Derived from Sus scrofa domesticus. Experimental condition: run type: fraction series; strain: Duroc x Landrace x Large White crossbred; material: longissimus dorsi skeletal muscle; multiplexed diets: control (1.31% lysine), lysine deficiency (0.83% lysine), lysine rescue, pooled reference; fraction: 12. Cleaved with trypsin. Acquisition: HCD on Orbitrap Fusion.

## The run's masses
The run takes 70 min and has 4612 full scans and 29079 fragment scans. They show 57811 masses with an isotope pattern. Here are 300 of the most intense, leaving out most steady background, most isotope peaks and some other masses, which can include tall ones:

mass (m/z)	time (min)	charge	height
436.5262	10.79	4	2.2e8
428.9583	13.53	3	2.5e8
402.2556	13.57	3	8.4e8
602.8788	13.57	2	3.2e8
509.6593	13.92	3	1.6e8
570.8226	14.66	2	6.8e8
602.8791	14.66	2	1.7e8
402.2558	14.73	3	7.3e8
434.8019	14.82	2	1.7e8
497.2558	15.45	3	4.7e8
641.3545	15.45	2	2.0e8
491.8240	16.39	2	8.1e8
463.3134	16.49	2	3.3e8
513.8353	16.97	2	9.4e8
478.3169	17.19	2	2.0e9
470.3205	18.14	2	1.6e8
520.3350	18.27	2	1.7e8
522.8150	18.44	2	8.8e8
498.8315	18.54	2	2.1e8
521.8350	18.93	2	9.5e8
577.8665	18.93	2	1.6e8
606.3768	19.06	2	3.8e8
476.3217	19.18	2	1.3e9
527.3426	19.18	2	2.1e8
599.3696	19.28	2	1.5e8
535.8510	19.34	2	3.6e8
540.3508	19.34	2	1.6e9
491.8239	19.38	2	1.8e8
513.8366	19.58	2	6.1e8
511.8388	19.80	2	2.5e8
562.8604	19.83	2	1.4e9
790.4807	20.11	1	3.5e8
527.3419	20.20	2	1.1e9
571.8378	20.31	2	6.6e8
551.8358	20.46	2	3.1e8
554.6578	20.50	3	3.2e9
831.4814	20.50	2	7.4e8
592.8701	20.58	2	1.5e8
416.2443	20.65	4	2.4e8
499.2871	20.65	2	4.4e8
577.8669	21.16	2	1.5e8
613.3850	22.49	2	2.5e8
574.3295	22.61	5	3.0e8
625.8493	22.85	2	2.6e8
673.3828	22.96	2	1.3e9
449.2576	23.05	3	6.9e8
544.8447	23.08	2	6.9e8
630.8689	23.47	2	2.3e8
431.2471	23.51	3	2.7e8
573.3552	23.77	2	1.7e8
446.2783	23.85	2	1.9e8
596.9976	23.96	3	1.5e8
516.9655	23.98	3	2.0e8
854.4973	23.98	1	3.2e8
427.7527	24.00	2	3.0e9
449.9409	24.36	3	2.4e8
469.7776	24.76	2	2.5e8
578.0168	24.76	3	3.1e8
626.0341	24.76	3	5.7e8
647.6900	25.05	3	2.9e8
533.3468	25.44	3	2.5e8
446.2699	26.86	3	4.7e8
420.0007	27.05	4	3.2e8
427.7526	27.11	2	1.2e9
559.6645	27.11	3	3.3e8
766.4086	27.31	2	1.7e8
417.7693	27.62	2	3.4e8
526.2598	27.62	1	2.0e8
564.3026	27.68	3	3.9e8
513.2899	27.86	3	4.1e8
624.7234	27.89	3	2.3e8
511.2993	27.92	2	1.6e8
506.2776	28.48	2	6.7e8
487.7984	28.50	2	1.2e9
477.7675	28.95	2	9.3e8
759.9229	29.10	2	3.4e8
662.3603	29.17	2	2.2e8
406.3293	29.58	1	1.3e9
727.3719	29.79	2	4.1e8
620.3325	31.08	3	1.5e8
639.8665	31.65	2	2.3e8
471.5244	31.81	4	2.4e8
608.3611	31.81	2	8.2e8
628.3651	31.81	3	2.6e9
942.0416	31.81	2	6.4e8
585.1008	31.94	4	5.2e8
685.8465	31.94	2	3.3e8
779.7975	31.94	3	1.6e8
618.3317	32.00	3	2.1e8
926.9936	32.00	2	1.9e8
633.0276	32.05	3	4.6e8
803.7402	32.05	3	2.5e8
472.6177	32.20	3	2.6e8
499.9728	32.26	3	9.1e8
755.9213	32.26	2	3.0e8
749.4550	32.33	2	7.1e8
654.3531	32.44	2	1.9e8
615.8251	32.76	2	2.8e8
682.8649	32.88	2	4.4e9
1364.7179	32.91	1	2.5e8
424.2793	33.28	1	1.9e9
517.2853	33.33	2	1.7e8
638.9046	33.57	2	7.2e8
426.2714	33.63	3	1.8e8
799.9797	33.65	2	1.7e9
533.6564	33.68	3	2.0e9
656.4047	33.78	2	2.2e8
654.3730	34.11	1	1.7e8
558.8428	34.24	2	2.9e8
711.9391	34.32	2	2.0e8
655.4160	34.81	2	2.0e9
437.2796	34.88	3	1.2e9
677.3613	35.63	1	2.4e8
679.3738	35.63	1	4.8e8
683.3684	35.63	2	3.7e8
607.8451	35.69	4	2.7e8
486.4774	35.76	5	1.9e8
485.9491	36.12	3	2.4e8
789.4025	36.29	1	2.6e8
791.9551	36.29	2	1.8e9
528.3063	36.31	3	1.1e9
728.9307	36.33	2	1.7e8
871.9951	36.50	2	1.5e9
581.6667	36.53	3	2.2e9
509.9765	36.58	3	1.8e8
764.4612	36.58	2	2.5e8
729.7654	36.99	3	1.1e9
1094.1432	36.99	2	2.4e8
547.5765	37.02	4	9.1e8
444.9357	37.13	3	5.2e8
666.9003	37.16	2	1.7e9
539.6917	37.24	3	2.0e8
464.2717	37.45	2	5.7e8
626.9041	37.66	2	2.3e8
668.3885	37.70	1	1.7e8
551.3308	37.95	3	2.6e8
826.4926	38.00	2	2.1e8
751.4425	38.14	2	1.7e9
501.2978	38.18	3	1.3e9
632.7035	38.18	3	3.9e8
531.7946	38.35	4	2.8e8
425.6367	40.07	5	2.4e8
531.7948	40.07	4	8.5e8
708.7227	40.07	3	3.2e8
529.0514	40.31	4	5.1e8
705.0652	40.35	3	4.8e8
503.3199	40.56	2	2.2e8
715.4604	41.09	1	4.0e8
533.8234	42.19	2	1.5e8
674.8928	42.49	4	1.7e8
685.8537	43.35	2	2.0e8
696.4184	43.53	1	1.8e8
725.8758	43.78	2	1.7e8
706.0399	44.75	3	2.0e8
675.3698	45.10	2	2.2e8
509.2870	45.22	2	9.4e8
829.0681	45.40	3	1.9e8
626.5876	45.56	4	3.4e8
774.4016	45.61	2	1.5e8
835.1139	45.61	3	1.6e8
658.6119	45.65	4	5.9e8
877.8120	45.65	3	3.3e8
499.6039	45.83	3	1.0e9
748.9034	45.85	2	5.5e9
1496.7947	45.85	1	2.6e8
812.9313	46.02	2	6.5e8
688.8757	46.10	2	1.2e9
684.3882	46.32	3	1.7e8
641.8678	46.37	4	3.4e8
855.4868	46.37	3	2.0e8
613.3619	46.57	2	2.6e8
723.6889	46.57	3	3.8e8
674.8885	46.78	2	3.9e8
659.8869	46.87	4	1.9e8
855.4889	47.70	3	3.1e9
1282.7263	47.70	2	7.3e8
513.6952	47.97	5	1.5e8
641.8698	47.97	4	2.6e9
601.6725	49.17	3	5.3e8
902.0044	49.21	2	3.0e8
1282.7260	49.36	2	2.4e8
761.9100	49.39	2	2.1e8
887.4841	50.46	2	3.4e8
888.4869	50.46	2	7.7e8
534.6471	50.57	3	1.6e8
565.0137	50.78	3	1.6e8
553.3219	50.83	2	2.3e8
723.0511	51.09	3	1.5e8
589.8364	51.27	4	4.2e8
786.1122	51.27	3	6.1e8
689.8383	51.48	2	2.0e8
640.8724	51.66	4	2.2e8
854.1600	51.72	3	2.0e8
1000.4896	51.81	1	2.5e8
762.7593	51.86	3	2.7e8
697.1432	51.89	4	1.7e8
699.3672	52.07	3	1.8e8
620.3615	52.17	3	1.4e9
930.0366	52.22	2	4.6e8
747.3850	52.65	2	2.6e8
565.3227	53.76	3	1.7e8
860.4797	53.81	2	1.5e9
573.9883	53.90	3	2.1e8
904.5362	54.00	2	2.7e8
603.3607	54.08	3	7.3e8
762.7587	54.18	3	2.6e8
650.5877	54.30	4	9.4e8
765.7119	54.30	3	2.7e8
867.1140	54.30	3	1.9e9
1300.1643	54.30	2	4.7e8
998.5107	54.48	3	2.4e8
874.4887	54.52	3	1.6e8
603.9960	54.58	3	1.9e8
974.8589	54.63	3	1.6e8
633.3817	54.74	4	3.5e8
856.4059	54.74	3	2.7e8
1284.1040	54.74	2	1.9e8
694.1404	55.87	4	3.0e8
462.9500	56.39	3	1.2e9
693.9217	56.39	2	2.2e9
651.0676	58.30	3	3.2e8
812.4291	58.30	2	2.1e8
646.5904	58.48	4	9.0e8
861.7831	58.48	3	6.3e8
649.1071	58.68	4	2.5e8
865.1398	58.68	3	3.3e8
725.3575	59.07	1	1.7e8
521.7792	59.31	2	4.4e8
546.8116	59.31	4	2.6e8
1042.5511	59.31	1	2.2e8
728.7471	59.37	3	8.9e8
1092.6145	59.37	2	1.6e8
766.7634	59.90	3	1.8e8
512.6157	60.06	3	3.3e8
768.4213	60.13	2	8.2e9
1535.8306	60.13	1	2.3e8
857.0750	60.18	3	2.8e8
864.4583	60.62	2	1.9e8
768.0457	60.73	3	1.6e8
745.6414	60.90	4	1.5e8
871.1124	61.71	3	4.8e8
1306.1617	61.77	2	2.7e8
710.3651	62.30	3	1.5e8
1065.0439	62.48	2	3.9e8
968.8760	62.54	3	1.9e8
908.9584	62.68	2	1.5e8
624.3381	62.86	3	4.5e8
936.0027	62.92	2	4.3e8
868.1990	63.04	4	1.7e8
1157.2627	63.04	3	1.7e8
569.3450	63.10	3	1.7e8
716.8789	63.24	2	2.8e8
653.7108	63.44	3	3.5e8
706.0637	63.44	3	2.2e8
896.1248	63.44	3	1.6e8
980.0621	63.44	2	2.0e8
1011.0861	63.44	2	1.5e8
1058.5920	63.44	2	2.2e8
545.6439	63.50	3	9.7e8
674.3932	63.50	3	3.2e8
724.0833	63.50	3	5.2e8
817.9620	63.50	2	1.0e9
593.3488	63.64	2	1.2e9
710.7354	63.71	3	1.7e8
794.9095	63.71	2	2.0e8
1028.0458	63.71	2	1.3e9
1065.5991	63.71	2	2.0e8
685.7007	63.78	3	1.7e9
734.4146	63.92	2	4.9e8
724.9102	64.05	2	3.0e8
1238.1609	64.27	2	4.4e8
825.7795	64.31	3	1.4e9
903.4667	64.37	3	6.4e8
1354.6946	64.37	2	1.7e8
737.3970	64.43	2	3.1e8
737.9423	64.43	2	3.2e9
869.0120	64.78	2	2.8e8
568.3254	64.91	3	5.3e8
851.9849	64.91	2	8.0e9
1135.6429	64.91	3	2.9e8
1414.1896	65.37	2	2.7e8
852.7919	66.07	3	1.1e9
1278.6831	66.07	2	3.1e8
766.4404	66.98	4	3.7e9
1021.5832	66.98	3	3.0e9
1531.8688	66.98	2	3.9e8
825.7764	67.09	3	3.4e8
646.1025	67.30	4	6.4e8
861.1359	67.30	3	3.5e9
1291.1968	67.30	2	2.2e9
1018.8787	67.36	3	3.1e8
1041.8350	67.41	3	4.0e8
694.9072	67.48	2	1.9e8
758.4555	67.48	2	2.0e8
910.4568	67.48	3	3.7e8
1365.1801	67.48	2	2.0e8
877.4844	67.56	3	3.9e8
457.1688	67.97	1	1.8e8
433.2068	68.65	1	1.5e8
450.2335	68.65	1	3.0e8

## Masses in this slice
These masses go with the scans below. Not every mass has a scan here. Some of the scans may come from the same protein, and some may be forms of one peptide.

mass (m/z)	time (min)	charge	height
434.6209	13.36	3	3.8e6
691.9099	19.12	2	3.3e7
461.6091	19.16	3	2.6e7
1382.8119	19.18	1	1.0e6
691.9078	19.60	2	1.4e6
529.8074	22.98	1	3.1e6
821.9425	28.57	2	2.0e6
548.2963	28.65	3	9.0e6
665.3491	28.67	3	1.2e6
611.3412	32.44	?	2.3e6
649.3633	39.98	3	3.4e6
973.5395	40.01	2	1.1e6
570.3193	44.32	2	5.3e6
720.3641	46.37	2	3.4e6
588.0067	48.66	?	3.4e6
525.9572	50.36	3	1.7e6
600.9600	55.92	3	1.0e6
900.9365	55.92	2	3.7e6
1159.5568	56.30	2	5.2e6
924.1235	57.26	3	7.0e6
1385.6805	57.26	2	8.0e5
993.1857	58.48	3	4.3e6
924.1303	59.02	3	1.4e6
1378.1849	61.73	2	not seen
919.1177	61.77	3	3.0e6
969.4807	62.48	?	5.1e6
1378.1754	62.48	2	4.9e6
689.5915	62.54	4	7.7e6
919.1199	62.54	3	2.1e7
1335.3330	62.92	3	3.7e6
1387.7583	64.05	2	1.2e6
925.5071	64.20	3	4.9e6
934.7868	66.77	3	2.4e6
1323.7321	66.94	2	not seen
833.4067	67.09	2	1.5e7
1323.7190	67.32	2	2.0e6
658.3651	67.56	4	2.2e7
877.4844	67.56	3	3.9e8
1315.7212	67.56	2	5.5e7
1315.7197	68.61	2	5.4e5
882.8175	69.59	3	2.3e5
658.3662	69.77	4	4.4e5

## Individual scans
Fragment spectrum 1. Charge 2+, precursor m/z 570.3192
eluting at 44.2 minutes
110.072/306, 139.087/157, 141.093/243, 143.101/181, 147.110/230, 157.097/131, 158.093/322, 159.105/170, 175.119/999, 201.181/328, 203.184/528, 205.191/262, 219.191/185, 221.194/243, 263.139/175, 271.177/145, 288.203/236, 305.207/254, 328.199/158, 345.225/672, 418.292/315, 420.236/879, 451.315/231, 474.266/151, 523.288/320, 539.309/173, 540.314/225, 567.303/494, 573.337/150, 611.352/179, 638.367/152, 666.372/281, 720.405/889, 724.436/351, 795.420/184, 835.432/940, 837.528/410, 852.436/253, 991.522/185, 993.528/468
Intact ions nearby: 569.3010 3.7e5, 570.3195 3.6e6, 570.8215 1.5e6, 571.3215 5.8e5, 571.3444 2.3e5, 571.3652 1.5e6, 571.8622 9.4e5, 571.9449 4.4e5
Rank 1: (itraq8)-DFVEGLR
Probability: 0.99
Protein: Myosin light chain 1/3, skeletal muscle isoform (A0A4X1UWV2)
Interpreted peaks:
ion	m/z
y1-NH3	158.093
y1	175.119
y2-NH3	271.177
y2	288.203
y3-NH3	328.199
y3	345.225
b1	420.236
y4	474.266
a2	539.309
b2	567.303
y5	573.337
b3	666.372
y6	720.405
b4	795.420
b5	852.436

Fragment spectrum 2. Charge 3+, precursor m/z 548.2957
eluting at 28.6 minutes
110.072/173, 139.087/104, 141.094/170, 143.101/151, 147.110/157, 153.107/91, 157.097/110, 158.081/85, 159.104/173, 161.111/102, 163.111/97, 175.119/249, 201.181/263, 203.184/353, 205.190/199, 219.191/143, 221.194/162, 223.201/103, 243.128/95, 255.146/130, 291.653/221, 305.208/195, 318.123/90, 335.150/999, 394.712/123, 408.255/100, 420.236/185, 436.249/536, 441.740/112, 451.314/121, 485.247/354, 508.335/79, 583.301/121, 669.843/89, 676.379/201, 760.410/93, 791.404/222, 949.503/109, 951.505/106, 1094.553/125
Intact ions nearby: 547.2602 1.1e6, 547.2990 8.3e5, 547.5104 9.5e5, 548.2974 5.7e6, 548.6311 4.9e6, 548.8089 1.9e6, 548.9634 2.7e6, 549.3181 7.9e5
Rank 1: (itraq8)-MLPDK(itraq8)DC(cam)R
Probability: 0.99
Protein: Cofilin-1 (CFL1, P10668)
Interpreted peaks:
ion	m/z
y1	175.119
y2-NH3	318.123
y2	335.150
a1	408.255
b1	436.249
y4++	441.740
internal-PDK(itraq8)D	760.410
y6	1094.553

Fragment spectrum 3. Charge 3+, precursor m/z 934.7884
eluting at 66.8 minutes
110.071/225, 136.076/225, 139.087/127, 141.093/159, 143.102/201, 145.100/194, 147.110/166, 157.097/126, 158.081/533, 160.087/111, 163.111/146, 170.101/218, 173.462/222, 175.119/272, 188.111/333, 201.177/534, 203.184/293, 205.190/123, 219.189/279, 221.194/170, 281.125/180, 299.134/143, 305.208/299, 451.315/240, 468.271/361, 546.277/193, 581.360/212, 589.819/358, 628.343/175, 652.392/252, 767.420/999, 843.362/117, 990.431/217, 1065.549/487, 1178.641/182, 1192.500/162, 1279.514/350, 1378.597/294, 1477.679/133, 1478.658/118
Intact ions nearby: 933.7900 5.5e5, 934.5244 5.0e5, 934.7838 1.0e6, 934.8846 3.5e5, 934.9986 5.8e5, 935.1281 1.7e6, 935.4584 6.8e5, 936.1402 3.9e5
Rank 1: (itraq8)-YLADPSNLFVVSSDFC(cam)HWGQR
Probability: 0.99
Protein: Protein MEMO1 (MEMO1, A0A4X1T9V9)
Interpreted peaks:
ion	m/z
H immonium	110.071
Y immonium	136.076
y1	175.119
internal-PSN-H2O	281.125
internal-PSN	299.134
b1	468.271
y4	546.277
b2	581.360
b3	652.392
b4	767.420
y6	843.362
y7	990.431
b7	1065.549
b8	1178.641
y9	1192.500
y10	1279.514
y11	1378.597
y12	1477.679

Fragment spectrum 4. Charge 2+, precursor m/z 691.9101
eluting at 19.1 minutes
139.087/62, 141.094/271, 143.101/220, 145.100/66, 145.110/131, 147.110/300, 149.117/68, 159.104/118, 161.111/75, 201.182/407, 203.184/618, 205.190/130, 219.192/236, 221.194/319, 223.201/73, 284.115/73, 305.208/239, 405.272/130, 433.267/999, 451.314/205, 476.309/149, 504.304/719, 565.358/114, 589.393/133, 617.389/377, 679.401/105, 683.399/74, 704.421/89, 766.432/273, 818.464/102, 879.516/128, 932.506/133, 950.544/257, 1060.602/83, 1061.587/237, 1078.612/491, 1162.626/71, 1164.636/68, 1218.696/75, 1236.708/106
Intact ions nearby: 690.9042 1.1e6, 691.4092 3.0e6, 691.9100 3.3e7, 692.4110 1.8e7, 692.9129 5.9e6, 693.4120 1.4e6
Rank 1: (itraq8)-QAISNNK(itraq8)
Probability: 0.99
Protein: Myosin light chain 1/3, skeletal muscle isoform (A0A4X1UWV2)
Interpreted peaks:
ion	m/z
a1	405.272
b1	433.267
y1	451.314
a2	476.309
b2	504.304
y2	565.358
a3	589.393
b3	617.389
y3	679.401
parent-NH3++	683.399
b4	704.421
y4	766.432
b5	818.464
y5	879.516
b6	932.506
y6	950.544

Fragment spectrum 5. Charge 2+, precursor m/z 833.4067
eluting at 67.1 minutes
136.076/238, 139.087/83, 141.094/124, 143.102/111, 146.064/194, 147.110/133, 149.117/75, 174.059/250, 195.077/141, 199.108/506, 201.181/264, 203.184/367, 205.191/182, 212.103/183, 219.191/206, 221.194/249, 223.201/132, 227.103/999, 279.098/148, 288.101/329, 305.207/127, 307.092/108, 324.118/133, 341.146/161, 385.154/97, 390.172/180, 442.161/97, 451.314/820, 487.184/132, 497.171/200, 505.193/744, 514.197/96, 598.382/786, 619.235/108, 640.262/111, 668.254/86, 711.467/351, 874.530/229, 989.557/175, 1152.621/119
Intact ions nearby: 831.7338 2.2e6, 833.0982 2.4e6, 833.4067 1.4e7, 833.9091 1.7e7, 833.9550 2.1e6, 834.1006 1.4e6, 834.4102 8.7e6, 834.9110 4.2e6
Rank 1: (ac)-MNPEYDYLFK(itraq8)
Probability: 0.99
Protein: Ras-related protein Rab-1B (RAB1B, Q06AU7) (or a close relative)
Interpreted peaks:
ion	m/z
Y immonium	136.076
a1	146.064
b1	174.059
b2	288.101
internal-NPE	341.146
b3	385.154
internal-YDY	442.161
y1	451.314
b4-NH3	497.171
internal-PEYD	505.193
b4	514.197
y2	598.382
internal-PEYDY	668.254
y3	711.467
y4	874.530
y5	989.557
y6	1152.621

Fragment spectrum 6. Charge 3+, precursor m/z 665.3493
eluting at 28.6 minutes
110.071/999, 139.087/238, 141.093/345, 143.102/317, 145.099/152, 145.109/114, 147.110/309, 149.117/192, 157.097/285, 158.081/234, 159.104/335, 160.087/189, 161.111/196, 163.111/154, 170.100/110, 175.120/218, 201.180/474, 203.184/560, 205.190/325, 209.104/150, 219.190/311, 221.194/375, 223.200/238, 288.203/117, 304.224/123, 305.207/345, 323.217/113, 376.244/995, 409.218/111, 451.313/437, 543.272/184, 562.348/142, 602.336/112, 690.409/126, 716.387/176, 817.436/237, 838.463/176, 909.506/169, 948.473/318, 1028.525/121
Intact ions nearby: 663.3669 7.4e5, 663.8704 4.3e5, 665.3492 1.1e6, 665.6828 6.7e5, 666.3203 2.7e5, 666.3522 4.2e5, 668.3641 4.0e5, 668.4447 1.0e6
Rank 1: (itraq8)-APENTMHAMQQK(itraq8)
Probability: 0.99
Protein: Alpha-actinin-1 (A0A8D0Z9E8)
Interpreted peaks:
ion	m/z
H immonium	110.071
b1	376.244
y1	451.313
b7++	543.272
y2-NH3	562.348
b3	602.336
y3-NH3	690.409
b4	716.387
b5	817.436
y4	838.463
y5	909.506
b6	948.473

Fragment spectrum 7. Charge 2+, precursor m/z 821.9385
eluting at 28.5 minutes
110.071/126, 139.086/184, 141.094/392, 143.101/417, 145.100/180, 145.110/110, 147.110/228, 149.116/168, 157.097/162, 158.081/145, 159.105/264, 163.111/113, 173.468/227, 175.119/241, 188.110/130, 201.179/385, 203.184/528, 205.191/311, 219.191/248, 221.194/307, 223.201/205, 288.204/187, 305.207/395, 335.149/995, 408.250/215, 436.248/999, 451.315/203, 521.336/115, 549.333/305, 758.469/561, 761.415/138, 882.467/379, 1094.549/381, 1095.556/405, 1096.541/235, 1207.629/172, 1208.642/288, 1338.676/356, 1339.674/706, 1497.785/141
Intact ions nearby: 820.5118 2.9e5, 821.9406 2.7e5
The same neutral mass as scan 2, at another charge and at about the same time. Shared peaks include that scan's b1, y1, y2 and y6.
Rank 1: (itraq8)-MLPDK(itraq8)DC(cam)R
Probability: 0.95
Protein: Cofilin-1 (CFL1, P10668)
Interpreted peaks:
ion	m/z
y1	175.119
y2	335.149
a1	408.250
b1	436.248
a2	521.336
b2	549.333
internal-LPDK(itraq8)	758.469
b4	761.415
y4	882.467
y6	1094.549
y6 iso1	1095.556
y7	1207.629

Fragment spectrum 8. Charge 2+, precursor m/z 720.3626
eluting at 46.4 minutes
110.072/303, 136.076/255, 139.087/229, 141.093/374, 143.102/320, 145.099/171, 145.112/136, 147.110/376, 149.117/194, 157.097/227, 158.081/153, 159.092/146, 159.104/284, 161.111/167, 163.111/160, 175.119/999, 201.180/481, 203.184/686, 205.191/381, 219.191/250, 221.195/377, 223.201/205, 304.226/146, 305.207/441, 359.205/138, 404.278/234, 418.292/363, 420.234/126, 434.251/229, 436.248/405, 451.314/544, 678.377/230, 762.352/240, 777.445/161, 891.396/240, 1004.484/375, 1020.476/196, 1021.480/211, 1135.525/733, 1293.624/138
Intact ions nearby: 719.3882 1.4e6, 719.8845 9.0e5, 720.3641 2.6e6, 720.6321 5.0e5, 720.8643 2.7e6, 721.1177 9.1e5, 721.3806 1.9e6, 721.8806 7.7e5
Rank 1: (itraq8)-MIEVVC(cam)NDR
Probability: 0.99
Protein: Ubiquitin-like protein 5 (UBL5, I7KIU7)
Interpreted peaks:
ion	m/z
y1	175.119
b1	436.248
b3	678.377
y6	762.352
b4	777.445
y7	891.396
y8	1004.484

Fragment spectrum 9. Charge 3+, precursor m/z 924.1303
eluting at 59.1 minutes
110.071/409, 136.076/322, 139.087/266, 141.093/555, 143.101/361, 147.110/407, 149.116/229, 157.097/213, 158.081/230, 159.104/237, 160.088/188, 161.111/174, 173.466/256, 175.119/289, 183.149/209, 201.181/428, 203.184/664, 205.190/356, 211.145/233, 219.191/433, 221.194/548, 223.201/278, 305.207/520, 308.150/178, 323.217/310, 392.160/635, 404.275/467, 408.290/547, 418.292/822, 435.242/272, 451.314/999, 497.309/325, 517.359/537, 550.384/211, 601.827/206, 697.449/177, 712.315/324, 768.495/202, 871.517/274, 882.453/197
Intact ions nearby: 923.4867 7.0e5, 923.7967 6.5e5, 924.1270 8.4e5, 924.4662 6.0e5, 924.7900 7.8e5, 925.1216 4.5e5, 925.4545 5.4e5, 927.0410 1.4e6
Rank 1: (itraq8)-LM(ox)AGQEDSNGC(cam)INYEAFVK(itraq8)
Probability: 0.90
Protein: Myosin light chain 1/3, skeletal muscle isoform (A0A4X1UWV2)
Interpreted peaks:
ion	m/z
Y immonium	136.076
b1	418.292
y1	451.314
y2	550.384
y3	697.449

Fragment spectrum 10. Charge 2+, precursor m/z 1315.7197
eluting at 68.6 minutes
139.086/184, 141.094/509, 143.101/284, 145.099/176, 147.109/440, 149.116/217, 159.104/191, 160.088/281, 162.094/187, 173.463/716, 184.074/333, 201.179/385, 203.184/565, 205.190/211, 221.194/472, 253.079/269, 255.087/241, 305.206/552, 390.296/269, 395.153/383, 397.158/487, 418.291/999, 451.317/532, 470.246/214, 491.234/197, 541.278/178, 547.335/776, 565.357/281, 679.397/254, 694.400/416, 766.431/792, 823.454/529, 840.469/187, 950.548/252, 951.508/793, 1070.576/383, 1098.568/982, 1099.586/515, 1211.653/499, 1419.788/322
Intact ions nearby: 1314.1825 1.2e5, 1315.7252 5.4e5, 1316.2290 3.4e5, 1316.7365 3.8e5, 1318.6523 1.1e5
Compared with scan 4, the neutral mass is about 1247.62 Da heavier. Recurring here: that scan's y1, y2, y3, y4 and y6.
Rank 1: (itraq8)-IEFEQFLPMLQAISNNK(itraq8)
Probability: 0.99
Protein: Myosin light chain 1/3, skeletal muscle isoform (A0A4X1UWV2)
Interpreted peaks:
ion	m/z
a1	390.296
b1	418.291
y1	451.317
internal-PMLQA	541.278
b2	547.335
y2	565.357
y3	679.397
b3	694.400
y4	766.431
b4	823.454
y12++	840.469
y6	950.548
b5	951.508
a6	1070.576
b6	1098.568
b7	1211.653
y10	1419.788

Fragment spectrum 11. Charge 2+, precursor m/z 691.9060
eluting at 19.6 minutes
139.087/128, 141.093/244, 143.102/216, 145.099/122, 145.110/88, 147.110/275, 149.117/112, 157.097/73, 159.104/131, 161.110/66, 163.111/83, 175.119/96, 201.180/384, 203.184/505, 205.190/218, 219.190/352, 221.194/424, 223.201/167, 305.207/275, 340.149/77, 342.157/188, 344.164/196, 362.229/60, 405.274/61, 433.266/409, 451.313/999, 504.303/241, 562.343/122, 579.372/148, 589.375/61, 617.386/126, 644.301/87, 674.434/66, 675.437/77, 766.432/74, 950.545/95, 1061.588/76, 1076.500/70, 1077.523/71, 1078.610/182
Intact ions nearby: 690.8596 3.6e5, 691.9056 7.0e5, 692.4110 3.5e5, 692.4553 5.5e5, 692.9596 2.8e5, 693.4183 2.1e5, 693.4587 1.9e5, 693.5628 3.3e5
Same precursor as scan 4 and at about the same time. The peaks in common include scan 4's b1, b2, b3, y1, y4 and y6.
Rank 1: (itraq8)-QAISNNK(itraq8)
Probability: 0.95
Protein: Myosin light chain 1/3, skeletal muscle isoform (A0A4X1UWV2)
Interpreted peaks:
ion	m/z
whole tag	305.207
a1	405.274
b1	433.266
y1	451.313
b2	504.303
b3	617.386
y4	766.432
y6	950.545

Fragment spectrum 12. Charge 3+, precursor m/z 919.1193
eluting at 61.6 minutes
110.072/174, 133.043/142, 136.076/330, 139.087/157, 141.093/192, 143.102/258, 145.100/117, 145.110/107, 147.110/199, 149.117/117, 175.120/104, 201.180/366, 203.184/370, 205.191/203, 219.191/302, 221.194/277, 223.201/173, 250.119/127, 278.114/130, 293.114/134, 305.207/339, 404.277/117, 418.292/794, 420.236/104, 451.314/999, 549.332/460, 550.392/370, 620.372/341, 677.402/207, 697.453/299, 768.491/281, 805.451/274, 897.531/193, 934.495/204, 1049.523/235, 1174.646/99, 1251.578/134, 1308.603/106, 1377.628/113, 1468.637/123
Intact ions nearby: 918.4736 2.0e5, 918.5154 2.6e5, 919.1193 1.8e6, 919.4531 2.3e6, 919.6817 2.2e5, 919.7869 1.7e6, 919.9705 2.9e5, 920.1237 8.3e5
Relative to scan 9, the neutral mass is about 15.03 Da lighter. Shared peaks include that scan's b1, y1, y2 and y3.
Rank 1: (itraq8)-LMAGQEDSN(deam)GC(cam)INYEAFVK(itraq8)
Probability: 0.98
Protein: Myosin light chain 1/3, skeletal muscle isoform (A0A4X1UWV2)
Interpreted peaks:
ion	m/z
C(cam) immonium	133.043
Y immonium	136.076
internal-NY-CO	250.119
internal-NY	278.114
internal-YE	293.114
b1	418.292
y1	451.314
b2	549.332
y2	550.392
b3	620.372
b4	677.402
y3	697.453
y4	768.491
b5	805.451
y5	897.531
b6	934.495
b7	1049.523
y7	1174.646
b9	1251.578
b10	1308.603
b11	1468.637

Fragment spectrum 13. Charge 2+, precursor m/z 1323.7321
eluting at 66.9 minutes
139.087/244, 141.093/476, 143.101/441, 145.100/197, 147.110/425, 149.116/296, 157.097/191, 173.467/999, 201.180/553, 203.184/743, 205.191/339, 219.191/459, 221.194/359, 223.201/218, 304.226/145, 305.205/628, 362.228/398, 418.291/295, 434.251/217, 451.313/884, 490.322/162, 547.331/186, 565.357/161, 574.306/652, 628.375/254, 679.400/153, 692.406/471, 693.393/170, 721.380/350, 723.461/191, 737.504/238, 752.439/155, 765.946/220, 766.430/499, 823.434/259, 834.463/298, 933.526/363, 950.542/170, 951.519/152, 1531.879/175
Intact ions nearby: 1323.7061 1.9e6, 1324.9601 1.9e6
Compared with scan 10, this peptide measures about 16.02 Da heavier. Recurring here: that scan's b2, b4, b5, y1, y2, y3, y4 and y6.
Rank 1: (itraq8)-IEFEQFLPM(ox)LQAISNNK(itraq8)
Probability: 0.90
Protein: Myosin light chain 1/3, skeletal muscle isoform (A0A4X1UWV2)
Interpreted peaks:
ion	m/z
b1	418.291
y1	451.313
b2	547.331
y2	565.357
y3	679.400
y11-H2O++	765.946
y4	766.430
b4	823.434
y6-NH3	933.526
y6	950.542
b5	951.519

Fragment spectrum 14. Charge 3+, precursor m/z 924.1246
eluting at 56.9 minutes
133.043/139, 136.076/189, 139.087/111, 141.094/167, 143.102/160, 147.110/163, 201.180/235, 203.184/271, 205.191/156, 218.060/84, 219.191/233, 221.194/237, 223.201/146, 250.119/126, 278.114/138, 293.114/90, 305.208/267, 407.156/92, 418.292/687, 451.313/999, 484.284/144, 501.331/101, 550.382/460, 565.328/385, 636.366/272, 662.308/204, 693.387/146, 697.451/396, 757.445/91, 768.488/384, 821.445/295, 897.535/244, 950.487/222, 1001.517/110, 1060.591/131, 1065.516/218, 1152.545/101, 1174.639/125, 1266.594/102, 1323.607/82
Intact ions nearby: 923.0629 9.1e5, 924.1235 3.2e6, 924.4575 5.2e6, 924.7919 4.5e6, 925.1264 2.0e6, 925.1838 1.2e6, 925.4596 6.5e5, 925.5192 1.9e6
Same precursor as scan 9, but 2 min earlier. The peaks in common include scan 9's b1, y1, y2 and y3.
Rank 1: (itraq8)-LM(ox)AGQEDSNGC(cam)INYEAFVK(itraq8)
Probability: 0.99
Protein: Myosin light chain 1/3, skeletal muscle isoform (A0A4X1UWV2)
Interpreted peaks:
ion	m/z
C(cam) immonium	133.043
Y immonium	136.076
internal-GC(cam)	218.060
internal-NY-CO	250.119
internal-NY	278.114
internal-YE	293.114
internal-NYE	407.156
b1	418.292
y1	451.313
b2-CH4SO	501.331
y2	550.382
b2	565.328
b3	636.366
b4	693.387
y3	697.451
b5-CH4SO	757.445
y4	768.488
b5	821.445
y5	897.535
b6	950.487
b7-CH4SO	1001.517
y6	1060.591
b7	1065.516
b8	1152.545
y7	1174.639
b9	1266.594
b10	1323.607

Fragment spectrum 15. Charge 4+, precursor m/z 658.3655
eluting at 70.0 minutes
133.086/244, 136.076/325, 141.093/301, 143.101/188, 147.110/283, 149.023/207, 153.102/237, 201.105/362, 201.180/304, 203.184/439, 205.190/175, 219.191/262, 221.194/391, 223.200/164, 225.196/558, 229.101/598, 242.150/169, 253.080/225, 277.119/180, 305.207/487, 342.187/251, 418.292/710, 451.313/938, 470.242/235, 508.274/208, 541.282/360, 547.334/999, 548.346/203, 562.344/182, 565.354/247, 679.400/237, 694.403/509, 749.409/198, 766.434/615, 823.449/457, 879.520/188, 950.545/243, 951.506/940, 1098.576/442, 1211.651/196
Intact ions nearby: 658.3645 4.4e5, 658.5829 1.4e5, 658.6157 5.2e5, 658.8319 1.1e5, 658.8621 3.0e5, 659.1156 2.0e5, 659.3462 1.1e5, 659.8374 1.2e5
Same neutral mass as scan 10, in a different charge state. Recurring here: that scan's b5, b6, b7, y1, y2, y3, y4 and y6.
Rank 1: (itraq8)-IEFEQFLPMLQAISNNK(itraq8)
Probability: 0.99
Protein: Myosin light chain 1/3, skeletal muscle isoform (A0A4X1UWV2)
Interpreted peaks:
ion	m/z
internal-PM-CO	201.105
internal-PM	229.101
internal-LQ	242.150
internal-EF	277.119
b1	418.292
y1	451.313
internal-PMLQ	470.242
b2	547.334
y2	565.354
y3	679.400
b3	694.403
y4-NH3	749.409
y4	766.434
b4	823.449
y5	879.520
y6	950.545
b5	951.506
b6	1098.576
b7	1211.651

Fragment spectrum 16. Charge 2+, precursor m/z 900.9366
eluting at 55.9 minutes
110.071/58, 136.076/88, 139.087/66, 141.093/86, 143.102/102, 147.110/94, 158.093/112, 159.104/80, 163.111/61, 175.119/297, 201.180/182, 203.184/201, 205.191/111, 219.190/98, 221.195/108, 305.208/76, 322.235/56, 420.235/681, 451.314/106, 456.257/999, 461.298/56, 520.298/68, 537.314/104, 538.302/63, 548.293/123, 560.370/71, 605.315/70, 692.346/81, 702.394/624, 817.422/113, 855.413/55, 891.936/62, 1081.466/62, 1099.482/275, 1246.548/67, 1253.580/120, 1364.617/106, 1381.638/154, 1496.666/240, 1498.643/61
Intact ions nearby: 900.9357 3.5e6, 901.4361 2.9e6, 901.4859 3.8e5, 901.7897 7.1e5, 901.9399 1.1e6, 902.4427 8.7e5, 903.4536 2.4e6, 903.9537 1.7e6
Against scan 1, this peptide measures about 661.23 Da heavier. Recurring here: that scan's b1 and y1. Moved by the same mass: scan 1's y6 to 1381.638 (y12 here).
Rank 1: (itraq8)-DQGSYEDFVE(-h2o)GLR
Probability: 0.85
Protein: Myosin light chain 1/3, skeletal muscle isoform (A0A4X1UWV2)
Interpreted peaks:
ion	m/z
Y immonium	136.076
y1-NH3	158.093
y1	175.119
b1	420.235
y4	456.257
a2	520.298
y5-H2O	537.314
y5-NH3	538.302
b2	548.293
b3	605.315
b4	692.346
y6	702.394
y7	817.422
b5	855.413
parent-H2O++	891.936
b7-H2O	1081.466
b7	1099.482
b8	1246.548
y11	1253.580
y12-NH3	1364.617
y12	1381.638
b11-NH3	1496.666

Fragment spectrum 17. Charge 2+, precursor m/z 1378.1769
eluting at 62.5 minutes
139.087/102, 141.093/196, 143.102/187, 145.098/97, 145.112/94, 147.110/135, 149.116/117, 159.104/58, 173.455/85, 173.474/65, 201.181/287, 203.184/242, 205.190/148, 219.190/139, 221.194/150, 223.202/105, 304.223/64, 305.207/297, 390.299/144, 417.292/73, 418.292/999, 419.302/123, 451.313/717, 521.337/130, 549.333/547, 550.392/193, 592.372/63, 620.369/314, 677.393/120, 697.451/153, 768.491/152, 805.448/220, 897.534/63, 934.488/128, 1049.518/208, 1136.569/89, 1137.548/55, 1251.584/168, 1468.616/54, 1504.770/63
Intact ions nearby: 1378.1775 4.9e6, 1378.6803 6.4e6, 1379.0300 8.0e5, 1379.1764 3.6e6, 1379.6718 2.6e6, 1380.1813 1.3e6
The same neutral mass as scan 12, in a different charge state. The peaks in common include scan 12's b7, b9, b11, y1, y2, y3, y4 and y5.
Rank 1: (itraq8)-LMAGQEDSN(deam)GC(cam)INYEAFVK(itraq8)
Probability: 0.95
Protein: Myosin light chain 1/3, skeletal muscle isoform (A0A4X1UWV2)
Interpreted peaks:
ion	m/z
a1	390.299
b1	418.292
y1	451.313
a2	521.337
b2	549.333
y2	550.392
a3	592.372
b3	620.369
b4	677.393
y3	697.451
y4	768.491
b5	805.448
y5	897.534
b6	934.488
b7	1049.518
b8	1136.569
b9	1251.584
b11	1468.616
y10	1504.770

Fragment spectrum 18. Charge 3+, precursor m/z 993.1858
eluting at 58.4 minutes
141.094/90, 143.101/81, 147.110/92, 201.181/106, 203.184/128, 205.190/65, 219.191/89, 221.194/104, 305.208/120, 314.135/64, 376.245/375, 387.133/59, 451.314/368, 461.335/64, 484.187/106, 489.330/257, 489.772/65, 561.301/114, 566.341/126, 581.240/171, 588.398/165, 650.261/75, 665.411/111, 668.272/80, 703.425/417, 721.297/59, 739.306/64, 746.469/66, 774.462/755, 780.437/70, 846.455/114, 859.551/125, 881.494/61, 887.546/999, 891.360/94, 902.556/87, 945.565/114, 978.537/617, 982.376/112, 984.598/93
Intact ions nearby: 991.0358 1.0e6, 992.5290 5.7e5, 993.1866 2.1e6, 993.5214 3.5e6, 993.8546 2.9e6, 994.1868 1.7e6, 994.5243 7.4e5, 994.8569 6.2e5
Rank 1: (itraq8)-AIVDALPPPC(cam)ESAC(cam)TIPTDVDK(itraq8)
Probability: 0.99
Protein: inorganic diphosphatase (PPA1, A0A4X1TE56)
Interpreted peaks:
ion	m/z
internal-PTD	314.135
b1	376.245
internal-PC(cam)E	387.133
y1	451.314
a2	461.335
internal-PPC(cam)E	484.187
b2	489.330
y6++	489.772
y2	566.341
b3	588.398
y3	665.411
internal-PPPC(cam)ES	668.272
b4	703.425
a5	746.469
b5	774.462
y4	780.437
a6	859.551
b6	887.546
y6	978.537
b7	984.598

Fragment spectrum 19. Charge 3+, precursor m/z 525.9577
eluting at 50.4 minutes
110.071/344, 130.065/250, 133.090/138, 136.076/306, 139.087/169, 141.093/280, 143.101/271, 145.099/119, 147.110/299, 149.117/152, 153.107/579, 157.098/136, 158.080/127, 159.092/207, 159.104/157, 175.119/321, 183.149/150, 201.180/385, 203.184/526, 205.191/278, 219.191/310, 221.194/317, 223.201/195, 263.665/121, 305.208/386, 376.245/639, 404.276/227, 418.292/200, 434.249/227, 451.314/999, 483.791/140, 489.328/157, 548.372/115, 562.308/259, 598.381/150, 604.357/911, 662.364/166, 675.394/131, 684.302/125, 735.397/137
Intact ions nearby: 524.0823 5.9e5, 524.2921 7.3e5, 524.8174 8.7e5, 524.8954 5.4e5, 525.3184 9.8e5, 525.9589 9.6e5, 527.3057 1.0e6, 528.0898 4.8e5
Rank 1: (itraq8)-ALDMENFK(itraq8)
Probability: 0.99
Protein: Inter-alpha-trypsin inhibitor heavy chain H2 (ITIH2, O02668)
Interpreted peaks:
ion	m/z
whole tag	305.208
b1	376.245
y1	451.314
b2	489.328
y2	598.381
b3	604.357
b4	735.397

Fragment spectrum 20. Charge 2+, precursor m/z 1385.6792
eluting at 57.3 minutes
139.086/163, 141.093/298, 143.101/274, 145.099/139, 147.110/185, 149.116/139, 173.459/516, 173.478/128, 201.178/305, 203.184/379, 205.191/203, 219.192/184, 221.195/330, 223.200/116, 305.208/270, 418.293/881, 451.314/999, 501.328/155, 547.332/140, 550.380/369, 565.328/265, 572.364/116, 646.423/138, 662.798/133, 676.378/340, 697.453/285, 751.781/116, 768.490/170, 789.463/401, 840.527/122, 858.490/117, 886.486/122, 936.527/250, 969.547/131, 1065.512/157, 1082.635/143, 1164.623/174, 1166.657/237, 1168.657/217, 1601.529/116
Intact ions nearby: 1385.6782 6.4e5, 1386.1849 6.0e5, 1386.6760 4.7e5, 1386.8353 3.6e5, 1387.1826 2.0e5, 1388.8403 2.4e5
The same neutral mass as scan 14, in a different charge state and at about the same time. The peaks in common include that scan's b1, b2, b7, y1, y2, y3 and y4.
Rank 1: (itraq8)-LM(ox)AGQEDSNGC(cam)INYEAFVK(itraq8)
Probability: 0.90
Protein: Myosin light chain 1/3, skeletal muscle isoform (A0A4X1UWV2)
Interpreted peaks:
ion	m/z
whole tag	305.208
b1	418.293
y1	451.314
b2-CH4SO	501.328
y2	550.380
b2	565.328
b3-CH4SO	572.364
y3	697.453
y4	768.490
b6-CH4SO	886.486
b7	1065.512

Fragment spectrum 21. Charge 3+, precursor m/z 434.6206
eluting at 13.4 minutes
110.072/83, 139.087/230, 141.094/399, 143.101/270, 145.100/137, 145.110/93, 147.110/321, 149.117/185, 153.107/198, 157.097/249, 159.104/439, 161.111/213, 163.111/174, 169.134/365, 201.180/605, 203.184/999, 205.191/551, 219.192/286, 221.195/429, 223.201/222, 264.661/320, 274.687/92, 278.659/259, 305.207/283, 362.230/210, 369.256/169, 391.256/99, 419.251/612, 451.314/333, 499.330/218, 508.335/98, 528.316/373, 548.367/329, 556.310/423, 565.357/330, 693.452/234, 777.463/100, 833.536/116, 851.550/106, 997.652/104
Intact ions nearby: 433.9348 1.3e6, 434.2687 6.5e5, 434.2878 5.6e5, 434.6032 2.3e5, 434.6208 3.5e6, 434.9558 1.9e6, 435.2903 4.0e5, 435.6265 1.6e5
Rank 1: unassigned

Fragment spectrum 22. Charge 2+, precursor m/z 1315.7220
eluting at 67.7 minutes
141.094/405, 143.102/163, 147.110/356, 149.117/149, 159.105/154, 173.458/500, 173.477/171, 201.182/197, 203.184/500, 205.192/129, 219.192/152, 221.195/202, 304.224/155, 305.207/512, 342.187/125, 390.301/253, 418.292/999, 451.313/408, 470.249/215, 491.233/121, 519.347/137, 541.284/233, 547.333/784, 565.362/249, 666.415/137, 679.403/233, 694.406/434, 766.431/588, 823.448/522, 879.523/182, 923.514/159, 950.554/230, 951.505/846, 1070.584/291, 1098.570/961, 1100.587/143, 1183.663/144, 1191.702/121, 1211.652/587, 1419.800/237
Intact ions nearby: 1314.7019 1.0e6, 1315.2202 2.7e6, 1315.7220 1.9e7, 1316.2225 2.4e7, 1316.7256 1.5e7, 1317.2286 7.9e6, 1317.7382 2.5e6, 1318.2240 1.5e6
Same neutral mass as scan 15, at another charge, but 2 min earlier. The peaks in common include scan 15's b6, b7, y1, y2, y3, y4, y5 and y6.
Rank 1: (itraq8)-IEFEQFLPMLQAISNNK(itraq8)
Probability: 0.99
Protein: Myosin light chain 1/3, skeletal muscle isoform (A0A4X1UWV2)
Interpreted peaks:
ion	m/z
a1	390.301
b1	418.292
y1	451.313
a2	519.347
b2	547.333
y2	565.362
a3	666.415
y3	679.403
b3	694.406
y4	766.431
b4	823.448
y5	879.523
a5	923.514
y6	950.554
b5	951.505
a6	1070.584
b6	1098.570
a7	1183.663
y8	1191.702
b7	1211.652
y10	1419.800

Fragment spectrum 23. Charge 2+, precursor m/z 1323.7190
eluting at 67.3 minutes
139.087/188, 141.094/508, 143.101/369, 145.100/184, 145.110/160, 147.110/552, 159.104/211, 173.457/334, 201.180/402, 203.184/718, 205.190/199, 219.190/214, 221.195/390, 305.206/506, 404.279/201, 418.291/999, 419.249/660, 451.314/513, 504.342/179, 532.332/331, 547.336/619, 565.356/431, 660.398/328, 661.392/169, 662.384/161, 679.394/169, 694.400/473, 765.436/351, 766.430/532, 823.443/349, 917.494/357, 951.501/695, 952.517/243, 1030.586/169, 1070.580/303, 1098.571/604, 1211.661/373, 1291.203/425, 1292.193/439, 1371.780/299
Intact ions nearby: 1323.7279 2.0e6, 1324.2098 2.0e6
Same precursor as scan 13 and at about the same time. Recurring here: scan 13's b1, b2, b4, b5, y1, y2, y3 and y4.
Rank 1: (itraq8)-IEFEQFLPM(ox)LQAISNNK(itraq8)
Probability: 0.99
Protein: Myosin light chain 1/3, skeletal muscle isoform (A0A4X1UWV2)
Interpreted peaks:
ion	m/z
b1	418.291
y1	451.314
b2	547.336
y2	565.356
y3-H2O	661.392
y3	679.394
b3	694.400
y4	766.430
b4	823.443
b5	951.501
a6	1070.580
b6	1098.571
b7	1211.661
y10-CH4SO	1371.780

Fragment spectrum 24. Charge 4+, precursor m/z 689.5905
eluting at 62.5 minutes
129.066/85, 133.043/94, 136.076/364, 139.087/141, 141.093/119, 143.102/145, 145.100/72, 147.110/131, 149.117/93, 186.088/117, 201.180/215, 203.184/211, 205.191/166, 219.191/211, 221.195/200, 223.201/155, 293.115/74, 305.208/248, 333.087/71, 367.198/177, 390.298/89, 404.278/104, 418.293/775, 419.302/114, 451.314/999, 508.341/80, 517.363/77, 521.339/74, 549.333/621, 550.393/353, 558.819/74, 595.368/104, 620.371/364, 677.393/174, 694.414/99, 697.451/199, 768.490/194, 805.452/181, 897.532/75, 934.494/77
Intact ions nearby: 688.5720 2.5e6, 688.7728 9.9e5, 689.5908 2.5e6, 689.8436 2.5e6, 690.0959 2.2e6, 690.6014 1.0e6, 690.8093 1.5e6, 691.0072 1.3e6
The same neutral mass as scan 12, in a different charge state. Shared peaks include scan 12's b3, b4, b5, b6, y1, y3, y4 and y5.
Rank 1: (itraq8)-LMAGQEDSN(deam)GC(cam)INYEAFVK(itraq8)
Probability: 0.75
Alternatives: (itraq8)-LMAGQEDSNGC(cam)IN(deam)YEAFVK(itraq8), probability 0.10
Protein: Myosin light chain 1/3, skeletal muscle isoform (A0A4X1UWV2)
Interpreted peaks under the best match:
ion	m/z
internal-AG	129.066
C(cam) immonium	133.043
Y immonium	136.076
internal-GQ	186.088
internal-YE	293.115
internal-N(deam)GC(cam)	333.087
a1	390.298
b1	418.293
y1	451.314
a2	521.339
b2	549.333
b3	620.371
b4	677.393
y3	697.451
y4	768.490
b5	805.452
y5	897.532
b6	934.494

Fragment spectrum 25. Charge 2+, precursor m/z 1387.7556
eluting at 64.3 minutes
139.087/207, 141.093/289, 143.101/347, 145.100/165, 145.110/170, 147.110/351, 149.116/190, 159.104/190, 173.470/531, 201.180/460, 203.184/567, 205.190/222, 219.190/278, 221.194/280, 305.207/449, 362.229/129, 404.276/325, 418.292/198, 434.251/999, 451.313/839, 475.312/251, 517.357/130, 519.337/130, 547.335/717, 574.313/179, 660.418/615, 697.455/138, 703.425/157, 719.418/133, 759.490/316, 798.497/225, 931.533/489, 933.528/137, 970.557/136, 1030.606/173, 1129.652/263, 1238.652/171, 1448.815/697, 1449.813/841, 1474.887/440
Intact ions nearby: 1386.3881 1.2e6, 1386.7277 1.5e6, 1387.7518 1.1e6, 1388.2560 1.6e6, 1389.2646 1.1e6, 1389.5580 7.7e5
Rank 1: (itraq8)-EILVGDVGQTVDDPYATFVK(itraq8)
Probability: 0.99
Protein: Cofilin-1 (CFL1, P10668)
Interpreted peaks:
ion	m/z
b1	434.251
y1	451.313
a2	519.337
b2	547.335
b3	660.418
y3	697.455
b4	759.490
y4	798.497
b6	931.533
b7	1030.606
y7	1129.652

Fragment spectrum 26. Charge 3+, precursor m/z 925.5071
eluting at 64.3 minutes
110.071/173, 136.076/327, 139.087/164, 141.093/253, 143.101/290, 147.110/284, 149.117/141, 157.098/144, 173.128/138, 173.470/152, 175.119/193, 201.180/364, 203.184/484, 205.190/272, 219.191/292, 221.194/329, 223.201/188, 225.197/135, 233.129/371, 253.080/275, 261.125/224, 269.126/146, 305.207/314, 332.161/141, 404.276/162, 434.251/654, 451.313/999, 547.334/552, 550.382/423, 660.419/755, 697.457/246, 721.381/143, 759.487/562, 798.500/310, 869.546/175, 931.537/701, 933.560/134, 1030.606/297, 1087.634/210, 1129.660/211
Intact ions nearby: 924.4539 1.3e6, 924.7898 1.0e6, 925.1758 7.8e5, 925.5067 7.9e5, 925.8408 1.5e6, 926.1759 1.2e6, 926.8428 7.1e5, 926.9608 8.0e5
The same neutral mass as scan 25, in a different charge state and at about the same time. Shared peaks include scan 25's b3, b4, b6, b7, y1, y3, y4 and y7.
Rank 1: (itraq8)-EILVGDVGQTVDDPYATFVK(itraq8)
Probability: 0.99
Protein: Cofilin-1 (CFL1, P10668)
Interpreted peaks:
ion	m/z
Y immonium	136.076
internal-VG	157.098
internal-PYA	332.161
b1	434.251
y1	451.313
b2	547.334
y2	550.382
b3	660.419
y3	697.457
y10-NH3++	721.381
b4	759.487
y4	798.500
y5	869.546
b6	931.537
b7	1030.606
b8	1087.634
y7	1129.660

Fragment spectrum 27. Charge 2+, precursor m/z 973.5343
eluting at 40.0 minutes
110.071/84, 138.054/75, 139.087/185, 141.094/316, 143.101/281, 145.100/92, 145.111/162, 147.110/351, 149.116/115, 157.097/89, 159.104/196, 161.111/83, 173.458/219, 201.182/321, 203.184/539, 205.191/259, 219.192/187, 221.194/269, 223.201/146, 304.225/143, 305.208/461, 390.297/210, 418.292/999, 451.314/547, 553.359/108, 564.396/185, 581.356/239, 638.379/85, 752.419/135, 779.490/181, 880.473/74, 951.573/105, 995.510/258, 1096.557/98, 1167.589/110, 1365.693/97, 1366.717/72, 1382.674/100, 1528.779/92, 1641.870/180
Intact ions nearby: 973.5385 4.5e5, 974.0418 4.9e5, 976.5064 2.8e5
Rank 1: (itraq8)-IYGNQDTASQLK(itraq8)
Probability: 0.99
Protein: Inter-alpha-trypsin inhibitor heavy chain H2 (ITIH2, O02668)
Interpreted peaks:
ion	m/z
whole tag	305.208
a1	390.297
b1	418.292
y1	451.314
a2	553.359
y2	564.396
b2	581.356
b3	638.379
b4	752.419
y4	779.490
b5	880.473
y6	951.573
b6	995.510
b7	1096.557
b8	1167.589
b10	1382.674
y11	1528.779

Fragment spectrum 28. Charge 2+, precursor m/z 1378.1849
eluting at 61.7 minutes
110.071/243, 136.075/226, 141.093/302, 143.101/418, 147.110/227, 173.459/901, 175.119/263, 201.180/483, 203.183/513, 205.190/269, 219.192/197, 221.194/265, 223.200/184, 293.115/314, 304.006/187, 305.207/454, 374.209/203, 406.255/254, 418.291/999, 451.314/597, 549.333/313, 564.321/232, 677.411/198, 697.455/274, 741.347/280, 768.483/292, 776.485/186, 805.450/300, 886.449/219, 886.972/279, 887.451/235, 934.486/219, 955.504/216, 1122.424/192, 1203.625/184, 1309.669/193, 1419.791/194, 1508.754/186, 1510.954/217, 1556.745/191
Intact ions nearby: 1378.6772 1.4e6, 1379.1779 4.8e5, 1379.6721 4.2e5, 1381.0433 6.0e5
Rank 1: (itraq8)-LMAGQEDSNGC(cam)INYEAFVK(itraq8) isolated at M+1
Probability: 0.80
Alternatives: (itraq8)-LMAGQEDSN(deam)GC(cam)INYEAFVK(itraq8), probability 0.05
Either deamidation, or the instrument picked a heavier isotope.
Protein: Myosin light chain 1/3, skeletal muscle isoform (A0A4X1UWV2)
Interpreted peaks under the best match:
ion	m/z
Y immonium	136.075
b1	418.291
y1	451.314
b2	549.333
y3	697.455
y4	768.483
b5	805.450
b6	934.486

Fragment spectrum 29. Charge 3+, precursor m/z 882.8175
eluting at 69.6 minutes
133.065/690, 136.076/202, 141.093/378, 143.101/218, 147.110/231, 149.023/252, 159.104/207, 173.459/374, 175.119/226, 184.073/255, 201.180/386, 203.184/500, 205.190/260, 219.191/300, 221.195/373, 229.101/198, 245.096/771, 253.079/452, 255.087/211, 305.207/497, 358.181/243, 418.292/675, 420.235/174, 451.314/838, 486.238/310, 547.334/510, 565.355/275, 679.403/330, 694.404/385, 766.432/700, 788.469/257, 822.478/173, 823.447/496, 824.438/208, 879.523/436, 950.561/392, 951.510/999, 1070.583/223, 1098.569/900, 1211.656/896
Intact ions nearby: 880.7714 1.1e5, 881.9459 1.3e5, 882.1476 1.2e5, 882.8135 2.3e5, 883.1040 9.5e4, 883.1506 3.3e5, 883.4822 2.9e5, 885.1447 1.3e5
Same neutral mass as scan 23, at another charge, but 2 min later. The peaks in common include scan 23's b4, b5, b6, b7, y1, y2, y3 and y4.
Rank 1: (itraq8)-IEFEQFLPM(ox)LQAISNNK(itraq8)
Probability: 0.99
Protein: Myosin light chain 1/3, skeletal muscle isoform (A0A4X1UWV2)
Interpreted peaks:
ion	m/z
internal-PM(ox)	245.096
b1	418.292
y1	451.314
internal-PM(ox)LQ	486.238
b2	547.334
y2	565.355
y3	679.403
b3	694.404
y4	766.432
b4	823.447
y5	879.523
y6	950.561
b5	951.510
a6	1070.583
b6	1098.569
b7	1211.656

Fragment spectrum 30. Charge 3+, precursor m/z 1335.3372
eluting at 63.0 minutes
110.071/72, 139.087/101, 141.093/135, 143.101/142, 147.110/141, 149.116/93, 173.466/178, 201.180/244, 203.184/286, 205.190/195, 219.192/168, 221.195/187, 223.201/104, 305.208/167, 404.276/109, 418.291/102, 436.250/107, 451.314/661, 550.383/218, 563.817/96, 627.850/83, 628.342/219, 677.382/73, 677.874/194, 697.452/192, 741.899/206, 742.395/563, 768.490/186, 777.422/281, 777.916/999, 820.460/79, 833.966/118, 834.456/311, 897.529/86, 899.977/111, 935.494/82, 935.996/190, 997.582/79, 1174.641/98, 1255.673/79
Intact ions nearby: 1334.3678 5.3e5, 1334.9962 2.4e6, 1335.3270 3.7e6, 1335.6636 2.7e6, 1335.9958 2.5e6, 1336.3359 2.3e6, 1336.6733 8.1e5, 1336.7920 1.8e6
Compared with scan 9, the neutral mass is about 1233.62 Da heavier. Recurring here: scan 9's y1, y2 and y3.
Rank 1: (itraq8)-MK(itraq8)EEEVEALMAGQEDSNGC(cam)INYEAFVK(itraq8)
Probability: 0.99
Protein: Myosin light chain 1/3, skeletal muscle isoform (A0A4X1UWV2)
Interpreted peaks:
ion	m/z
b1	436.250
y1	451.314
y2	550.383
b4++	563.817
b5++	628.342
b6++	677.874
y3	697.452
b7++	742.395
y4	768.490
b8++	777.916
b9++	834.456
y5	897.529
b10++	899.977
b11++	935.494
b3	997.582
y7	1174.641
b5	1255.673

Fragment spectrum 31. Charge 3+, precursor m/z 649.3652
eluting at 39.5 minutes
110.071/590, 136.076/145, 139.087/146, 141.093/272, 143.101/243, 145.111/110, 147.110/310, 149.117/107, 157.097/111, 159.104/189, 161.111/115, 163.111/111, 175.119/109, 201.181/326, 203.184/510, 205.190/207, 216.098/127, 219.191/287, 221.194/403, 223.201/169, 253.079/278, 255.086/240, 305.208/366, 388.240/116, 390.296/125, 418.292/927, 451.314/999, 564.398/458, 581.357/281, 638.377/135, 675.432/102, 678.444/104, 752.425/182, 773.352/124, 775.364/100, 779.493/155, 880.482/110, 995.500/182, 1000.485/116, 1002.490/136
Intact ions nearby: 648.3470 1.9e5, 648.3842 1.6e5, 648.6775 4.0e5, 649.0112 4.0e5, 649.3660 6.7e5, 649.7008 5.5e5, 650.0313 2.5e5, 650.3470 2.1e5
The same neutral mass as scan 27, in a different charge state and at about the same time. The peaks in common include that scan's b2, b3, b4, b5, b6, y1, y2 and y4.
Rank 1: (itraq8)-IYGNQDTASQLK(itraq8)
Probability: 0.99
Protein: Inter-alpha-trypsin inhibitor heavy chain H2 (ITIH2, O02668)
Interpreted peaks:
ion	m/z
Y immonium	136.076
whole tag	305.208
a1	390.296
b1	418.292
y1	451.314
y2	564.398
b2	581.357
b3	638.377
y3-NH3	675.432
b4	752.425
y4	779.493
b5	880.482
b6	995.500

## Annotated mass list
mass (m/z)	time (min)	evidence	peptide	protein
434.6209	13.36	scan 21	unassigned	-
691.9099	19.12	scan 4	(itraq8)-QAISNNK(itraq8)	Myosin light chain 1/3, skeletal muscle isoform (A0A4X1UWV2)
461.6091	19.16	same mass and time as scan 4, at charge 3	(itraq8)-QAISNNK(itraq8)	Myosin light chain 1/3, skeletal muscle isoform (A0A4X1UWV2)
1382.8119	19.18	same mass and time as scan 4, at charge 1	(itraq8)-QAISNNK(itraq8)	Myosin light chain 1/3, skeletal muscle isoform (A0A4X1UWV2)
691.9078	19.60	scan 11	(itraq8)-QAISNNK(itraq8)	Myosin light chain 1/3, skeletal muscle isoform (A0A4X1UWV2)
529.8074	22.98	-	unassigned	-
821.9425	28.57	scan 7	(itraq8)-MLPDK(itraq8)DC(cam)R	CFL1
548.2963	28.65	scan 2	(itraq8)-MLPDK(itraq8)DC(cam)R	CFL1
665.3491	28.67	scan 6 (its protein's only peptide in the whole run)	(itraq8)-APENTMHAMQQK(itraq8)	Alpha-actinin-1 (A0A8D0Z9E8) (rests on one peptide)
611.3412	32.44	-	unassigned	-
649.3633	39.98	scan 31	(itraq8)-IYGNQDTASQLK(itraq8)	ITIH2
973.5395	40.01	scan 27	(itraq8)-IYGNQDTASQLK(itraq8)	ITIH2
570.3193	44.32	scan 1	(itraq8)-DFVEGLR	Myosin light chain 1/3, skeletal muscle isoform (A0A4X1UWV2)
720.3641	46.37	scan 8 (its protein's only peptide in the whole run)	(itraq8)-MIEVVC(cam)NDR	UBL5 (rests on one peptide)
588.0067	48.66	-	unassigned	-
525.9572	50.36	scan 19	(itraq8)-ALDMENFK(itraq8)	ITIH2
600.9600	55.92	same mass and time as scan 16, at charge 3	(itraq8)-DQGSYEDFVE(-h2o)GLR	Myosin light chain 1/3, skeletal muscle isoform (A0A4X1UWV2)
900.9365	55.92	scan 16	(itraq8)-DQGSYEDFVE(-h2o)GLR	Myosin light chain 1/3, skeletal muscle isoform (A0A4X1UWV2)
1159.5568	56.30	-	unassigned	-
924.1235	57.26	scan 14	(itraq8)-LM(ox)AGQEDSNGC(cam)INYEAFVK(itraq8)	Myosin light chain 1/3, skeletal muscle isoform (A0A4X1UWV2)
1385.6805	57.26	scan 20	(itraq8)-LM(ox)AGQEDSNGC(cam)INYEAFVK(itraq8)	Myosin light chain 1/3, skeletal muscle isoform (A0A4X1UWV2)
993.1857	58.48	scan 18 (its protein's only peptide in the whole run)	(itraq8)-AIVDALPPPC(cam)ESAC(cam)TIPTDVDK(itraq8)	PPA1 (rests on one peptide)
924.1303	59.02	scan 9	(itraq8)-LM(ox)AGQEDSNGC(cam)INYEAFVK(itraq8)	Myosin light chain 1/3, skeletal muscle isoform (A0A4X1UWV2)
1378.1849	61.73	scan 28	(itraq8)-LMAGQEDSNGC(cam)INYEAFVK(itraq8) isolated at M+1 (uncertain)	Myosin light chain 1/3, skeletal muscle isoform (A0A4X1UWV2)
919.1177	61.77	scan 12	(itraq8)-LMAGQEDSN(deam)GC(cam)INYEAFVK(itraq8)	Myosin light chain 1/3, skeletal muscle isoform (A0A4X1UWV2)
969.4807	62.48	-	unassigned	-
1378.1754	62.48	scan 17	(itraq8)-LMAGQEDSN(deam)GC(cam)INYEAFVK(itraq8)	Myosin light chain 1/3, skeletal muscle isoform (A0A4X1UWV2)
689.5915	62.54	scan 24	(itraq8)-LMAGQEDSN(deam)GC(cam)INYEAFVK(itraq8) (uncertain)	Myosin light chain 1/3, skeletal muscle isoform (A0A4X1UWV2)
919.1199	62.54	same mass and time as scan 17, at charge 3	(itraq8)-LMAGQEDSN(deam)GC(cam)INYEAFVK(itraq8)	Myosin light chain 1/3, skeletal muscle isoform (A0A4X1UWV2)
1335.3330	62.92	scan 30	(itraq8)-MK(itraq8)EEEVEALMAGQEDSNGC(cam)INYEAFVK(itraq8)	Myosin light chain 1/3, skeletal muscle isoform (A0A4X1UWV2)
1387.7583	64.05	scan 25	(itraq8)-EILVGDVGQTVDDPYATFVK(itraq8)	CFL1
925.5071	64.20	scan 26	(itraq8)-EILVGDVGQTVDDPYATFVK(itraq8)	CFL1
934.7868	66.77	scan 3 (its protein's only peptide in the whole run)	(itraq8)-YLADPSNLFVVSSDFC(cam)HWGQR	MEMO1 (rests on one peptide)
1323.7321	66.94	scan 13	(itraq8)-IEFEQFLPM(ox)LQAISNNK(itraq8)	Myosin light chain 1/3, skeletal muscle isoform (A0A4X1UWV2)
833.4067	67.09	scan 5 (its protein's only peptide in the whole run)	(ac)-MNPEYDYLFK(itraq8)	RAB1B (or a close relative) (rests on one peptide)
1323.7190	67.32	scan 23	(itraq8)-IEFEQFLPM(ox)LQAISNNK(itraq8)	Myosin light chain 1/3, skeletal muscle isoform (A0A4X1UWV2)
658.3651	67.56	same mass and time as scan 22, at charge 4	(itraq8)-IEFEQFLPMLQAISNNK(itraq8)	Myosin light chain 1/3, skeletal muscle isoform (A0A4X1UWV2)
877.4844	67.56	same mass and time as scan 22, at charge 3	(itraq8)-IEFEQFLPMLQAISNNK(itraq8)	Myosin light chain 1/3, skeletal muscle isoform (A0A4X1UWV2)
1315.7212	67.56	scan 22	(itraq8)-IEFEQFLPMLQAISNNK(itraq8)	Myosin light chain 1/3, skeletal muscle isoform (A0A4X1UWV2)
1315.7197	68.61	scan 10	(itraq8)-IEFEQFLPMLQAISNNK(itraq8)	Myosin light chain 1/3, skeletal muscle isoform (A0A4X1UWV2)
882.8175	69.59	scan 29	(itraq8)-IEFEQFLPM(ox)LQAISNNK(itraq8)	Myosin light chain 1/3, skeletal muscle isoform (A0A4X1UWV2)
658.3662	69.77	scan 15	(itraq8)-IEFEQFLPMLQAISNNK(itraq8)	Myosin light chain 1/3, skeletal muscle isoform (A0A4X1UWV2)

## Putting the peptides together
- Scans 1, 4, 9, 10, 11, 12, 13, 14, 15, 16, 17, 20, 22, 23, 24, 28, 29 and 30: 6 peptides of Myosin light chain 1/3, skeletal muscle isoform (A0A4X1UWV2). These scans cover residues 231-260 and 286-312 of its 317 residues.
- Scans 2, 7, 25 and 26: 2 peptides of Cofilin-1 (CFL1, P10668). These scans cover residues 54-81 of its 166 residues.
- Scans 19, 27 and 31: 2 peptides of Inter-alpha-trypsin inhibitor heavy chain H2 (ITIH2, O02668). These scans cover residues 148-155 and 465-476 of its 935 residues.